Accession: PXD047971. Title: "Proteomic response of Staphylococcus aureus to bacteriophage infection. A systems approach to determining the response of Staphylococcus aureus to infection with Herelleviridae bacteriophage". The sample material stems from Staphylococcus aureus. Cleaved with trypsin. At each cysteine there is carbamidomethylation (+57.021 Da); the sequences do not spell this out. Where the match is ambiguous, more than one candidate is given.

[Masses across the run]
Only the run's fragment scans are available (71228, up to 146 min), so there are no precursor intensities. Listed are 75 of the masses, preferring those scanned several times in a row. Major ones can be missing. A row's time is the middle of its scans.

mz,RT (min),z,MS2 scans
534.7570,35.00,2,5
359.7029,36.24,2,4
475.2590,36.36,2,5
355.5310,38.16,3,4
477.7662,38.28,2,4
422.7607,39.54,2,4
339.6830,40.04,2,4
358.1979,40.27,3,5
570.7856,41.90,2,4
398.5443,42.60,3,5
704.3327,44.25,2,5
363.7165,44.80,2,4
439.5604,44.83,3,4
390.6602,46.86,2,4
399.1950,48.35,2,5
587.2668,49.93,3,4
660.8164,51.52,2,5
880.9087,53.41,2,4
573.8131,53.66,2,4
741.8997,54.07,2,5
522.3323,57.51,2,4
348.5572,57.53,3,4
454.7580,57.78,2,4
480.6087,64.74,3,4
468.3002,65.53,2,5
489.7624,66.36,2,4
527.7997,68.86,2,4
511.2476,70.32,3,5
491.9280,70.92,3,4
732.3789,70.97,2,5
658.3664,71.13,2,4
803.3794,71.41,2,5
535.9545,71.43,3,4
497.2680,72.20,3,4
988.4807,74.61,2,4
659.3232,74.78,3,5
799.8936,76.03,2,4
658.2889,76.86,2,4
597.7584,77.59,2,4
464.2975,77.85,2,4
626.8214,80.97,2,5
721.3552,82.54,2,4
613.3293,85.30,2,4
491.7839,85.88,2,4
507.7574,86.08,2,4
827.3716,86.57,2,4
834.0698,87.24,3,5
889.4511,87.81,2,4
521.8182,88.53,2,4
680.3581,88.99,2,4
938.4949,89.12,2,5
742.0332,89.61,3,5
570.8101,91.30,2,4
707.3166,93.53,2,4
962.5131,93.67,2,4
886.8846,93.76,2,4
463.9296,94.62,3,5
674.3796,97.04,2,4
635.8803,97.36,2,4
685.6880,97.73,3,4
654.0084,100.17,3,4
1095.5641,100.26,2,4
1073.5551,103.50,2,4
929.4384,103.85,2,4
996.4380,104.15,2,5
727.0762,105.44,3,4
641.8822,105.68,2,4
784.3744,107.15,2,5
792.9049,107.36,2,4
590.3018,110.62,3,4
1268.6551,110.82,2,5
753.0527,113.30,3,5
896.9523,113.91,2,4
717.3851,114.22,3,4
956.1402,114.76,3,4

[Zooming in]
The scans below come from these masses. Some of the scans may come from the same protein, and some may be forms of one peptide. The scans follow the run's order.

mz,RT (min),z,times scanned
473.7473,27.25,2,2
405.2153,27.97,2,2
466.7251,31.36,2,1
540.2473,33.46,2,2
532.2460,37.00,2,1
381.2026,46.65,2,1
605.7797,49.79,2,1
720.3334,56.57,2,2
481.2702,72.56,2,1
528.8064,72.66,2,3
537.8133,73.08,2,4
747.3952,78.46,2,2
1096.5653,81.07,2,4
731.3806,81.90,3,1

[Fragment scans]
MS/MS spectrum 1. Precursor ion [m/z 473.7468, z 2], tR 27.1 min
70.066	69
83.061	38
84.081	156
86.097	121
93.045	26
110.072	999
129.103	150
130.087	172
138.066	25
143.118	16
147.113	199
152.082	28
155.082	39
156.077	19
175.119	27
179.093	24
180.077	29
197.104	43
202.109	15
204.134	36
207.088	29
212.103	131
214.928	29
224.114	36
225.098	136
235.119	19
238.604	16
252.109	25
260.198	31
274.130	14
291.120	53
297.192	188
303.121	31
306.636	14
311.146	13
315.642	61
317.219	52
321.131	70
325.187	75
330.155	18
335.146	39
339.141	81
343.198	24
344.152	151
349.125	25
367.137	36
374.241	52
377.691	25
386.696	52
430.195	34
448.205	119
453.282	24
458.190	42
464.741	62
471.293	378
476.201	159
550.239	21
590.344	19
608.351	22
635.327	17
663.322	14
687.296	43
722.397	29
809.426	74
Rank 1: HSNHPGGIK, probability 0.99
What each peak is: 70.07 = imm P; 84.08 = imm K-NH3; 86.10 = imm L/I; 110.07 = imm H; 129.10 = y1-H2O; 130.09 = y1-NH3; 147.11 = y1; 155.08 = internal PG; 197.10 = a2; 207.09 = b2-H2O; 212.10 = internal PGG; 224.11 = internal NH-CO; 225.10 = b2; 235.12 = internal HP; 238.60 = b4²⁺; 252.11 = internal NH; 260.20 = y2; 306.64 = b6-H2O²⁺; 311.15 = a3; 315.64 = b6²⁺; 317.22 = y3; 321.13 = b3-H2O; 325.19 = internal PGGI; 335.15 = b7-H2O²⁺; 339.14 = b3; 344.15 = b7²⁺; 374.24 = y4; 448.21 = a4; 458.19 = b4-H2O; 464.74 = prec-H2O²⁺; 471.29 = y5; 476.20 = b4; 608.35 = y6; 687.30 = b7; 722.40 = y7; 809.43 = y8

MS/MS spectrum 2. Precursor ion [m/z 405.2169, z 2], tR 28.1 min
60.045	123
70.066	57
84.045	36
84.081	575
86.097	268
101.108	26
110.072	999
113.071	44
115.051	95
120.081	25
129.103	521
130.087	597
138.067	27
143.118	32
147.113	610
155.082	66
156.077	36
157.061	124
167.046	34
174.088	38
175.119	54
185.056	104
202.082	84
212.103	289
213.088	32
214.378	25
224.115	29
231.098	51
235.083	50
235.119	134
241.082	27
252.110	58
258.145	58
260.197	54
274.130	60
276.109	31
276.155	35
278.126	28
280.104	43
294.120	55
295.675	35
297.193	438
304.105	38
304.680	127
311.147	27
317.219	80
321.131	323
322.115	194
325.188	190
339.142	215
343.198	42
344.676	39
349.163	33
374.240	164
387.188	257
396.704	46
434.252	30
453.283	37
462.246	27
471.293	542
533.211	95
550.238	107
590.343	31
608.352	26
Relative to scan 1, the neutral mass is about 137.06 Da lighter. Recurring here: scan 1's y1, y2, y3, y4, y5 and y6. Moved by the same mass: scan 1's b3 to 202.08 (b2 here), b4 to 339.14 (b3 here), b7 to 550.24 (b6 here).
Rank 1: SNHPGGIK, probability 0.99
What each peak is: 60.05 = a1; 70.07 = imm P; 84.08 = imm K-NH3; 86.10 = imm L/I; 101.11 = imm K; 110.07 = imm H; 115.05 = internal GG; 129.10 = y1-H2O; 130.09 = y1-NH3; 147.11 = y1; 155.08 = internal PG; 174.09 = a2; 185.06 = b2-NH3; 202.08 = b2; 212.10 = internal PGG; 224.12 = internal NH-CO; 235.12 = internal HP; 252.11 = internal NH; 260.20 = y2; 304.68 = y6²⁺; 311.15 = a3; 317.22 = y3; 321.13 = b3-H2O; 322.12 = b3-NH3; 325.19 = internal PGGI; 339.14 = b3; 349.16 = internal NHP; 374.24 = y4; 396.70 = prec-NH3²⁺; 471.29 = y5; 533.21 = b6-NH3; 550.24 = b6; 608.35 = y6

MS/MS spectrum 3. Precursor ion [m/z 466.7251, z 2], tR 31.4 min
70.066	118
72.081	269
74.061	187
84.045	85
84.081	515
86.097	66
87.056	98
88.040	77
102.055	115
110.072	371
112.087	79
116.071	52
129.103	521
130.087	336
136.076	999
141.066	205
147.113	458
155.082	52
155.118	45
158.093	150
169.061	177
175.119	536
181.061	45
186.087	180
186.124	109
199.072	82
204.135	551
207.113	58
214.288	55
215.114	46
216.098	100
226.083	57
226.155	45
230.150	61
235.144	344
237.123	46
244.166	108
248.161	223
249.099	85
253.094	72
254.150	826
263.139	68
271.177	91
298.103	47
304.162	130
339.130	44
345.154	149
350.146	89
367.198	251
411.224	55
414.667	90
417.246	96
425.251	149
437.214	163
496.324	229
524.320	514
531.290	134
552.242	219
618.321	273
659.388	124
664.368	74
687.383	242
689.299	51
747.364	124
Rank 1: ANESNIER, probability 0.99
What each peak is: 84.05 = imm E-H2O; 86.10 = imm L/I; 87.06 = imm N; 102.06 = imm E; 112.09 = imm R-NH3; 158.09 = a2; 169.06 = b2-NH3; 175.12 = y1; 186.09 = b2; 298.10 = b3-NH3; 304.16 = y2; 417.25 = y3; 531.29 = y4; 618.32 = y5; 747.36 = y6

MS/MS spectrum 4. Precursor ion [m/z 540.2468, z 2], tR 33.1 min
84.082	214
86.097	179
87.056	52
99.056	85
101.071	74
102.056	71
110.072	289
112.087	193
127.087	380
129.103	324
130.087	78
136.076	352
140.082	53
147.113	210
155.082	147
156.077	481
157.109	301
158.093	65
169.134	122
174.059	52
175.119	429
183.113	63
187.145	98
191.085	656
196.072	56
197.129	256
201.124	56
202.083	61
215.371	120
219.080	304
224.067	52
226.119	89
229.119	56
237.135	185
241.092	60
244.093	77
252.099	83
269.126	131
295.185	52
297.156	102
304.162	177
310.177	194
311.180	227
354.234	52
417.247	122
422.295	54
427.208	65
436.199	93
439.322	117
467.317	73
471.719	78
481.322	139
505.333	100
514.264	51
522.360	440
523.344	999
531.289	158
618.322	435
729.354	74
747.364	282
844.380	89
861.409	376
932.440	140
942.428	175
Against scan 3, the neutral mass is about 147.04 Da heavier. Shared peaks include scan 3's y1, y2, y3, y4, y5 and y6.
Rank 1: M(ox)ANESNIER, probability 0.90
What each peak is: 86.10 = imm L/I; 87.06 = imm N; 102.06 = imm E; 112.09 = imm R-NH3; 155.08 = b2-CH4SO; 157.11 = y1-H2O; 158.09 = y1-NH3; 175.12 = y1; 191.09 = a2; 219.08 = b2; 269.13 = b3-CH4SO; 304.16 = y2; 417.25 = y3; 514.26 = y4-NH3; 531.29 = y4; 618.32 = y5; 729.35 = y6-H2O; 747.36 = y6; 844.38 = y7-NH3; 861.41 = y7; 932.44 = y8

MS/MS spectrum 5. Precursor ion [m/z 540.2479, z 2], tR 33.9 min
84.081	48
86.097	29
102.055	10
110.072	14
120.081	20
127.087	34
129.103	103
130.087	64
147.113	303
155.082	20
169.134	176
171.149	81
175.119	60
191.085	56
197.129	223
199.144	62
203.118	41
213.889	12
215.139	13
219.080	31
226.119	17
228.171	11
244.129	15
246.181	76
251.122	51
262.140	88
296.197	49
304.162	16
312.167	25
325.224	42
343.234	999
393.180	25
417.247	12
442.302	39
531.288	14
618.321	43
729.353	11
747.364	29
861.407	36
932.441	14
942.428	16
The same precursor as scan 4. Recurring here: that scan's y1, y2, y3, y4, y5, y6, y7 and y8.
Rank 1: M(ox)ANESNIER, probability 0.90
What each peak is: 86.10 = imm L/I; 102.06 = imm E; 155.08 = b2-CH4SO; 175.12 = y1; 191.09 = a2; 219.08 = b2; 304.16 = y2; 417.25 = y3; 531.29 = y4; 618.32 = y5; 729.35 = y6-H2O; 747.36 = y6; 861.41 = y7; 932.44 = y8

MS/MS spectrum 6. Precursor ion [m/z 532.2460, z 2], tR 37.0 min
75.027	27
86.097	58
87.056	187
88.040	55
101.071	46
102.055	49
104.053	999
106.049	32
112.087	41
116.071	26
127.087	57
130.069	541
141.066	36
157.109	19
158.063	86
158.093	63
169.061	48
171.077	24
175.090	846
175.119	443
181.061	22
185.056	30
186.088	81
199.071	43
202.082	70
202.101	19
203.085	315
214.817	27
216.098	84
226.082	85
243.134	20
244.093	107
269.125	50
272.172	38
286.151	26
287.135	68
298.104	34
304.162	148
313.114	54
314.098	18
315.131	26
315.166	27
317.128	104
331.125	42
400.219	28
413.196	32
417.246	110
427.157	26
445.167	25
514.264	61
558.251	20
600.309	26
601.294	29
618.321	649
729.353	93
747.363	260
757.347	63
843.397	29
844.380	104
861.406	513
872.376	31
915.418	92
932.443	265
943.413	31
Against scan 4, this peptide measures about 16.00 Da lighter. The peaks in common include scan 4's y1, y2, y3, y5, y6, y7 and y8. Shifted by that mass: scan 4's b2 to 203.09.
Rank 1: MANESNIER, probability 0.99
What each peak is: 86.10 = imm L/I; 87.06 = imm N; 102.06 = imm E; 104.05 = imm M; 112.09 = imm R-NH3; 157.11 = y1-H2O; 158.09 = y1-NH3; 175.09 = a2; 175.12 = y1; 186.09 = internal AN; 202.08 = internal SN; 203.09 = b2; 216.10 = internal NE-CO; 226.08 = internal NE-H2O; 243.13 = internal IE; 244.09 = internal NE; 286.15 = y2-H2O; 287.14 = y2-NH3; 304.16 = y2; 313.11 = internal NES-H2O; 315.13 = internal ANE; 315.17 = internal SNI; 317.13 = b3; 331.13 = internal NES; 400.22 = y3-NH3; 417.25 = y3; 445.17 = internal NESN; 514.26 = y4-NH3; 600.31 = y5-H2O; 601.29 = y5-NH3; 618.32 = y5; 729.35 = y6-H2O; 747.36 = y6; 843.40 = y7-H2O; 844.38 = y7-NH3; 861.41 = y7; 915.42 = y8-NH3; 932.44 = y8

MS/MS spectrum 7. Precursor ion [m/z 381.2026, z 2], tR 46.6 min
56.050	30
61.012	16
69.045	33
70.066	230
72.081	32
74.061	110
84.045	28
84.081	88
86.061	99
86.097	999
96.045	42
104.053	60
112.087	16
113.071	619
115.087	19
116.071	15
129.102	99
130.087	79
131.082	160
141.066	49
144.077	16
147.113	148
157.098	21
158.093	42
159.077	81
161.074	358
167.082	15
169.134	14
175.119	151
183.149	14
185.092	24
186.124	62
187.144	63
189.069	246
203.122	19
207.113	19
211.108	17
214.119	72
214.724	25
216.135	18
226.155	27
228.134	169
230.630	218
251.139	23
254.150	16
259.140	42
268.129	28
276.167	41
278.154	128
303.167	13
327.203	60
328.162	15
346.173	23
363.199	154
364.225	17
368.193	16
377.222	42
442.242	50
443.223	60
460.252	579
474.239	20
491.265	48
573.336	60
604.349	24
Rank 1: GMLPSTR, probability 0.99
What each peak is: 70.07 = imm P; 74.06 = imm T; 86.10 = imm L/I; 104.05 = imm M; 112.09 = imm R-NH3; 157.10 = internal PS-CO; 158.09 = y1-NH3; 161.07 = a2; 167.08 = internal PS-H2O; 175.12 = y1; 185.09 = internal PS; 189.07 = b2; 230.63 = y4²⁺; 259.14 = y2-NH3; 276.17 = y2; 346.17 = y3-NH3; 363.20 = y3; 442.24 = y4-H2O; 443.22 = y4-NH3; 460.25 = y4; 573.34 = y5

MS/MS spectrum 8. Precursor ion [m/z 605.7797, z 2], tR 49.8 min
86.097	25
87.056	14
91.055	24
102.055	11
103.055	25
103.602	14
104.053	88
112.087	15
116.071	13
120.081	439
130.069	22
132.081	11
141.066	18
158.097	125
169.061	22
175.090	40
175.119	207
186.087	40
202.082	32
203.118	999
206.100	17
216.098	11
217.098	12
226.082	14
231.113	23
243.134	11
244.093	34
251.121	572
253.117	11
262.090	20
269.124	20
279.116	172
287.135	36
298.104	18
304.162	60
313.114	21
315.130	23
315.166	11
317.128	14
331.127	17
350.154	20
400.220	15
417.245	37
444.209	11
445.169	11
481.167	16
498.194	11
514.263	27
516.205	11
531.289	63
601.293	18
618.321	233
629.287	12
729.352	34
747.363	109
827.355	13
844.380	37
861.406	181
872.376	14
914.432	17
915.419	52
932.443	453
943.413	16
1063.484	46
Relative to scan 6, this peptide measures about 147.07 Da heavier. Shared peaks include that scan's y1, y2, y3, y5, y6, y7 and y8. Moved by the same mass: that scan's b2 to 350.15 (b3 here).
Rank 1: FMANESNIER, probability 0.99
What each peak is: 86.10 = imm L/I; 87.06 = imm N; 102.06 = imm E; 104.05 = imm M; 112.09 = imm R-NH3; 120.08 = imm F; 175.12 = y1; 186.09 = internal AN; 202.08 = internal SN; 216.10 = internal NE-CO; 226.08 = internal NE-H2O; 243.13 = internal IE; 244.09 = internal NE; 251.12 = a2; 279.12 = b2; 287.14 = y2-NH3; 304.16 = y2; 313.11 = internal NES-H2O; 315.13 = internal ANE; 315.17 = internal SNI; 317.13 = internal MAN; 331.13 = internal NES; 350.15 = b3; 400.22 = y3-NH3; 417.25 = y3; 444.21 = internal ESNI; 445.17 = internal NESN; 514.26 = y4-NH3; 531.29 = y4; 601.29 = y5-NH3; 618.32 = y5; 729.35 = y6-H2O; 747.36 = y6; 844.38 = y7-NH3; 861.41 = y7; 914.43 = y8-H2O; 915.42 = y8-NH3; 932.44 = y8; 1063.48 = y9

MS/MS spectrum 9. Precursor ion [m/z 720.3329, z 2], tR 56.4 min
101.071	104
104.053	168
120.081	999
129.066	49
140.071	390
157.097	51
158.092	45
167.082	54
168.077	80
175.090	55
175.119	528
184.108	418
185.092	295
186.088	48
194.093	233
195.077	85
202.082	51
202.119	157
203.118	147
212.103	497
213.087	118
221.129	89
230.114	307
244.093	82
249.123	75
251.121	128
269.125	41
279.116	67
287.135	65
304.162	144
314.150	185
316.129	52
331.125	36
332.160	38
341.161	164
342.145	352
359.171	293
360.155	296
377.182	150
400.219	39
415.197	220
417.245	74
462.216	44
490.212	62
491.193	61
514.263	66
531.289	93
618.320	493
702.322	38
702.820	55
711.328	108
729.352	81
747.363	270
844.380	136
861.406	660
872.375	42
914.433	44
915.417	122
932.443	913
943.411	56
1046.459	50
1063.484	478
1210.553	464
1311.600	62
Relative to scan 8, the neutral mass is about 229.11 Da heavier. Recurring here: scan 8's y2, y3, y4, y5, y6, y7, y8 and y9.
Rank 1: QTFMANESNIER, probability 0.99
What each peak is: 101.07 = a1; 104.05 = imm M; 120.08 = imm F; 158.09 = y1-NH3; 175.12 = y1; 186.09 = internal AN; 202.08 = internal SN; 202.12 = a2; 212.10 = b2-H2O; 213.09 = b2-NH3; 221.13 = internal TF-CO; 230.11 = b2; 244.09 = internal NE; 249.12 = internal TF; 251.12 = internal FM-CO; 279.12 = internal FM; 287.14 = y2-NH3; 304.16 = y2; 331.13 = internal NES; 359.17 = b3-H2O; 360.16 = b3-NH3; 377.18 = b3; 400.22 = y3-NH3; 417.25 = y3; 490.21 = b4-H2O; 491.19 = b4-NH3; 514.26 = y4-NH3; 531.29 = y4; 618.32 = y5; 711.33 = prec-H2O²⁺; 729.35 = y6-H2O; 747.36 = y6; 844.38 = y7-NH3; 861.41 = y7; 914.43 = y8-H2O; 915.42 = y8-NH3; 932.44 = y8; 1046.46 = y9-NH3; 1063.48 = y9; 1210.55 = y10; 1311.60 = y11

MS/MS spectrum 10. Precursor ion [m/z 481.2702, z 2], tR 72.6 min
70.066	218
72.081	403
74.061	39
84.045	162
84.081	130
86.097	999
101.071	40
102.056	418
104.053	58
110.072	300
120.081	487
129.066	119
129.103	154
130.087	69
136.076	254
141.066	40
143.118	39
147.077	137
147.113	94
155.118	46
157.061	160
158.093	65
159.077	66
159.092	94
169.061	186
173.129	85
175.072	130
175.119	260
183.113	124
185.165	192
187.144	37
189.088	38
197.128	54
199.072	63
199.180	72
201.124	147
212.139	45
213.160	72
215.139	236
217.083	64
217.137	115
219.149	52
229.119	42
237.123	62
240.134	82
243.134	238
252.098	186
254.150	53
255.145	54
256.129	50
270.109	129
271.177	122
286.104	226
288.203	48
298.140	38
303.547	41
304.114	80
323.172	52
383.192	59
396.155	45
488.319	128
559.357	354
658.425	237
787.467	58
Rank 1: SSEVASILR, probability 0.99
What each peak is: 72.08 = imm V; 84.05 = imm E-H2O; 86.10 = imm L/I; 102.06 = imm E; 147.08 = a2; 157.06 = b2-H2O; 158.09 = y1-NH3; 175.07 = b2; 175.12 = y1; 271.18 = y2-NH3; 286.10 = b3-H2O; 288.20 = y2; 304.11 = b3; 488.32 = y4; 559.36 = y5; 658.43 = y6; 787.47 = y7

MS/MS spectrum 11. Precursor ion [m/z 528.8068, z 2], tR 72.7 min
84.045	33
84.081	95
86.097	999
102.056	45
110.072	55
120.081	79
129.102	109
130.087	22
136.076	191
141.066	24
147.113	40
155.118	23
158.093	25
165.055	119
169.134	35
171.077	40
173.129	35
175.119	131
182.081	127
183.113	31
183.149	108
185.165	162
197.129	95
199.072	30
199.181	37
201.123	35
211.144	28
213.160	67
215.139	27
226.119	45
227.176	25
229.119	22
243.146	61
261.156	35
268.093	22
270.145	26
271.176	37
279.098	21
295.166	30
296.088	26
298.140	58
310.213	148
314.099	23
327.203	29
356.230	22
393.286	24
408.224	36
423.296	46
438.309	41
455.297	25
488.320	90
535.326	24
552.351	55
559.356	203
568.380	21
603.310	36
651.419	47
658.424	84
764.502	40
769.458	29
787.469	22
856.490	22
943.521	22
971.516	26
Compared with scan 10, the neutral mass is about 95.07 Da heavier. The peaks in common include that scan's y1, y4, y5, y6 and y7. Shifted by that mass: scan 10's b2 to 270.15 (b3 here).
Rank 1: LSS(-h2o)EVASILR, probability 0.70 or LSSE(-h2o)VASILR, probability 0.20
What each peak is (best match): 84.05 = imm E-H2O; 86.10 = imm L/I; 102.06 = imm E; 158.09 = y1-NH3; 171.08 = internal S(-h2o)E-CO; 173.13 = a2; 175.12 = y1; 183.11 = b2-H2O; 199.07 = internal S(-h2o)E; 199.18 = internal IL-CO; 201.12 = b2; 227.18 = internal IL; 229.12 = internal EV; 270.15 = b3; 271.18 = y2-NH3; 298.14 = internal S(-h2o)EV; 488.32 = y4; 559.36 = y5; 658.42 = y6; 769.46 = y7-H2O; 787.47 = y7; 856.49 = y8; 943.52 = y9

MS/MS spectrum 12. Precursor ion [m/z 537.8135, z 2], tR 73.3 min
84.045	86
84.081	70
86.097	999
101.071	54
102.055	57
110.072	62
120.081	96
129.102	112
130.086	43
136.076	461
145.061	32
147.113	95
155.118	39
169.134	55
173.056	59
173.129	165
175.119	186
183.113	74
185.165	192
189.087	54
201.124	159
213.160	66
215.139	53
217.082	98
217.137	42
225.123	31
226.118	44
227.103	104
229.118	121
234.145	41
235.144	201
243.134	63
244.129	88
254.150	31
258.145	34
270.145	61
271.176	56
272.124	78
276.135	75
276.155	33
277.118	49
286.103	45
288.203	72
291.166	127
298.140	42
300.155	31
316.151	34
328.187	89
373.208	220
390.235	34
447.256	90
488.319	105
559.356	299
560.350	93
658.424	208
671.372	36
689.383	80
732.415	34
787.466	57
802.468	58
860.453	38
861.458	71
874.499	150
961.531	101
Relative to scan 10, this peptide measures about 113.09 Da heavier. The peaks in common include scan 10's y1, y2, y4, y5, y6 and y7.
Rank 1: LSSEVASILR, probability 0.99
What each peak is: 84.05 = imm E-H2O; 86.10 = imm L/I; 102.06 = imm E; 173.13 = a2; 175.12 = y1; 183.11 = b2-H2O; 189.09 = internal SE-CO; 201.12 = b2; 217.08 = internal SE; 229.12 = internal EV; 258.15 = internal VAS; 270.15 = b3-H2O; 271.18 = y2-NH3; 288.20 = y2; 298.14 = internal SEV-H2O; 300.16 = internal EVA; 316.15 = internal SEV; 488.32 = y4; 559.36 = y5; 658.42 = y6; 787.47 = y7; 874.50 = y8; 961.53 = y9

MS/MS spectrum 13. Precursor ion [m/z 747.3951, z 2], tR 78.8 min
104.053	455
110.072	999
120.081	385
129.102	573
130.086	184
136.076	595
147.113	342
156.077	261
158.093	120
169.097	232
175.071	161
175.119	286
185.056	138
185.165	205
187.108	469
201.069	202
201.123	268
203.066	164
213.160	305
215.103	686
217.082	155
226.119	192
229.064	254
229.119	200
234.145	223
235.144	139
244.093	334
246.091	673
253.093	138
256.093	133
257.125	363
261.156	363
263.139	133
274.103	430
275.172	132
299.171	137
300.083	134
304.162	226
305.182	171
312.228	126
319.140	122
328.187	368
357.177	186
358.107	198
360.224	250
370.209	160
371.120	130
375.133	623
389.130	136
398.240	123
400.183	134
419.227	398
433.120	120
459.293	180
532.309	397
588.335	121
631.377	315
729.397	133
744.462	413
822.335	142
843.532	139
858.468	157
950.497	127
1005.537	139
Rank 1: VDTGDYVIVINASK, probability 0.99
What each peak is: 129.10 = y1-H2O; 130.09 = y1-NH3; 136.08 = imm Y; 147.11 = y1; 187.11 = a2; 215.10 = b2; 234.15 = y2; 256.09 = internal DTG-H2O; 274.10 = internal DTG; 299.17 = internal INA; 305.18 = y3; 312.23 = internal VIV; 389.13 = internal DTGD; 398.24 = internal VINA; 419.23 = y4; 532.31 = y5; 631.38 = y6; 744.46 = y7; 843.53 = y8

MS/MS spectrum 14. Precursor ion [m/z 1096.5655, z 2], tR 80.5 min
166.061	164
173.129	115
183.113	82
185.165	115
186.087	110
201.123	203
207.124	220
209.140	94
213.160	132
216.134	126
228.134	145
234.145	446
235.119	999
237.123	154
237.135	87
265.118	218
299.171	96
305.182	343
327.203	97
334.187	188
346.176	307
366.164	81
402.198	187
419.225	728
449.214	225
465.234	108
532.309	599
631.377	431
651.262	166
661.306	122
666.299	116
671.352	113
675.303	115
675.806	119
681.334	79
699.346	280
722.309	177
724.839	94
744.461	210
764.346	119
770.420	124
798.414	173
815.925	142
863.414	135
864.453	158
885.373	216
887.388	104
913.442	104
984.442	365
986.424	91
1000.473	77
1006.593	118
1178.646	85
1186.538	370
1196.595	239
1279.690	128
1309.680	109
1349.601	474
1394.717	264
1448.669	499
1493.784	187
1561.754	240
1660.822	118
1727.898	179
Against scan 13, this peptide measures about 698.34 Da heavier. Recurring here: scan 13's y2, y3, y4, y5, y6 and y7. Shifted by that mass: that scan's b2 to 913.44 (b8 here).
Rank 1: VTYTPHVDTGDYVIVINASK, probability 0.99
What each peak is: 173.13 = a2; 183.11 = b2-H2O; 185.17 = internal VI-CO; 186.09 = internal NA; 201.12 = b2; 207.12 = internal PH-CO; 209.14 = internal HV-CO; 213.16 = internal VI; 216.13 = y2-H2O; 228.13 = internal IN; 234.15 = y2; 235.12 = internal PH; 237.12 = internal TY-CO; 237.14 = internal HV; 265.12 = internal TY; 299.17 = internal INA; 305.18 = y3; 327.20 = internal VIN; 334.19 = internal PHV; 346.18 = b3-H2O; 366.16 = internal TYT; 402.20 = y4-NH3; 419.23 = y4; 449.21 = internal PHVD; 465.23 = b4; 532.31 = y5; 631.38 = y6; 666.30 = b12-H2O²⁺; 671.35 = a6; 675.30 = b12²⁺; 675.81 = b12²⁺ M+1; 681.33 = b6-H2O; 699.35 = b6; 724.84 = b13²⁺; 744.46 = y7; 770.42 = a7; 798.41 = b7; 815.93 = y15²⁺; 864.45 = y16²⁺; 913.44 = b8; 1006.59 = y9; 1178.65 = y11; 1186.54 = b11; 1279.69 = y12; 1349.60 = b12; 1394.72 = y13; 1448.67 = b13; 1493.78 = y14; 1561.75 = b14; 1660.82 = b15; 1727.90 = y16

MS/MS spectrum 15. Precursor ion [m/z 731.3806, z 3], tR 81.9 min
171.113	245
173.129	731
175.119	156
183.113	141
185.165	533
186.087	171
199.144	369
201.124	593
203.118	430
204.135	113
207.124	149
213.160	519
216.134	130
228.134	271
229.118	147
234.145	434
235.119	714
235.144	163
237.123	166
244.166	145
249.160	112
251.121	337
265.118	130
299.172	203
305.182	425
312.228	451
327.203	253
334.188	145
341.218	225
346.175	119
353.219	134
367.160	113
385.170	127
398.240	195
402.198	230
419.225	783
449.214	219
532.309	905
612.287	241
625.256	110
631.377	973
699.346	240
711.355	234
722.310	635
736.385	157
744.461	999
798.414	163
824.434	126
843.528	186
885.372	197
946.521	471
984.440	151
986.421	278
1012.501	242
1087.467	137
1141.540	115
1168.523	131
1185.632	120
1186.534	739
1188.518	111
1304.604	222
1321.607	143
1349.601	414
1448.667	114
Same neutral mass as scan 14, in a different charge state. The peaks in common include that scan's b12, b13, y2, y3, y4, y5, y6 and y7.
Rank 1: VTYTPHVDTGDYVIVINASK, probability 0.99
What each peak is: 173.13 = a2; 183.11 = b2-H2O; 185.17 = internal VI-CO; 186.09 = internal NA; 201.12 = b2; 207.12 = internal PH-CO; 213.16 = internal VI; 216.13 = y2-H2O; 228.13 = internal IN; 234.15 = y2; 235.12 = internal PH; 237.12 = internal TY-CO; 265.12 = internal TY; 299.17 = internal INA; 305.18 = y3; 312.23 = internal VIV; 327.20 = internal VIN; 334.19 = internal PHV; 346.18 = b3-H2O; 398.24 = internal VINA; 402.20 = y4-NH3; 419.23 = y4; 449.21 = internal PHVD; 532.31 = y5; 631.38 = y6; 699.35 = b6; 744.46 = y7; 798.41 = b7; 843.53 = y8; 1168.52 = b11-H2O; 1186.53 = b11; 1321.61 = a12; 1349.60 = b12; 1448.67 = b13

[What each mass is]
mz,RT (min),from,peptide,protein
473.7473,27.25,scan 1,HSNHPGGIK,rplM
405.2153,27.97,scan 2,SNHPGGIK,rplM
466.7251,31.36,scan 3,ANESNIER,rplM
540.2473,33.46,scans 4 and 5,M(ox)ANESNIER,rplM
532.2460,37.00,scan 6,MANESNIER,rplM
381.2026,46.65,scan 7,GMLPSTR,rplM
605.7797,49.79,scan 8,FMANESNIER,rplM
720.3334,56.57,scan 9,QTFMANESNIER,rplM
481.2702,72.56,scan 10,SSEVASILR,rplM
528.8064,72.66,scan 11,LSS(-h2o)EVASILR (site uncertain),rplM
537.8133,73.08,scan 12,LSSEVASILR,rplM
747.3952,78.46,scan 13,VDTGDYVIVINASK,rplM
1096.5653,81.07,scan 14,VTYTPHVDTGDYVIVINASK,rplM
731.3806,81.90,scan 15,VTYTPHVDTGDYVIVINASK,rplM

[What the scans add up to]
- Scans 1, 2, 3, 4, 5, 6, 7, 8, 9, 10, 11, 12, 13, 14 and 15: 11 peptides of Large ribosomal subunit protein uL13 (rplM, Q99S51). These scans cover residues 3-14, 29-38, 43-62, 78-86 and 108-114 of its 145 residues.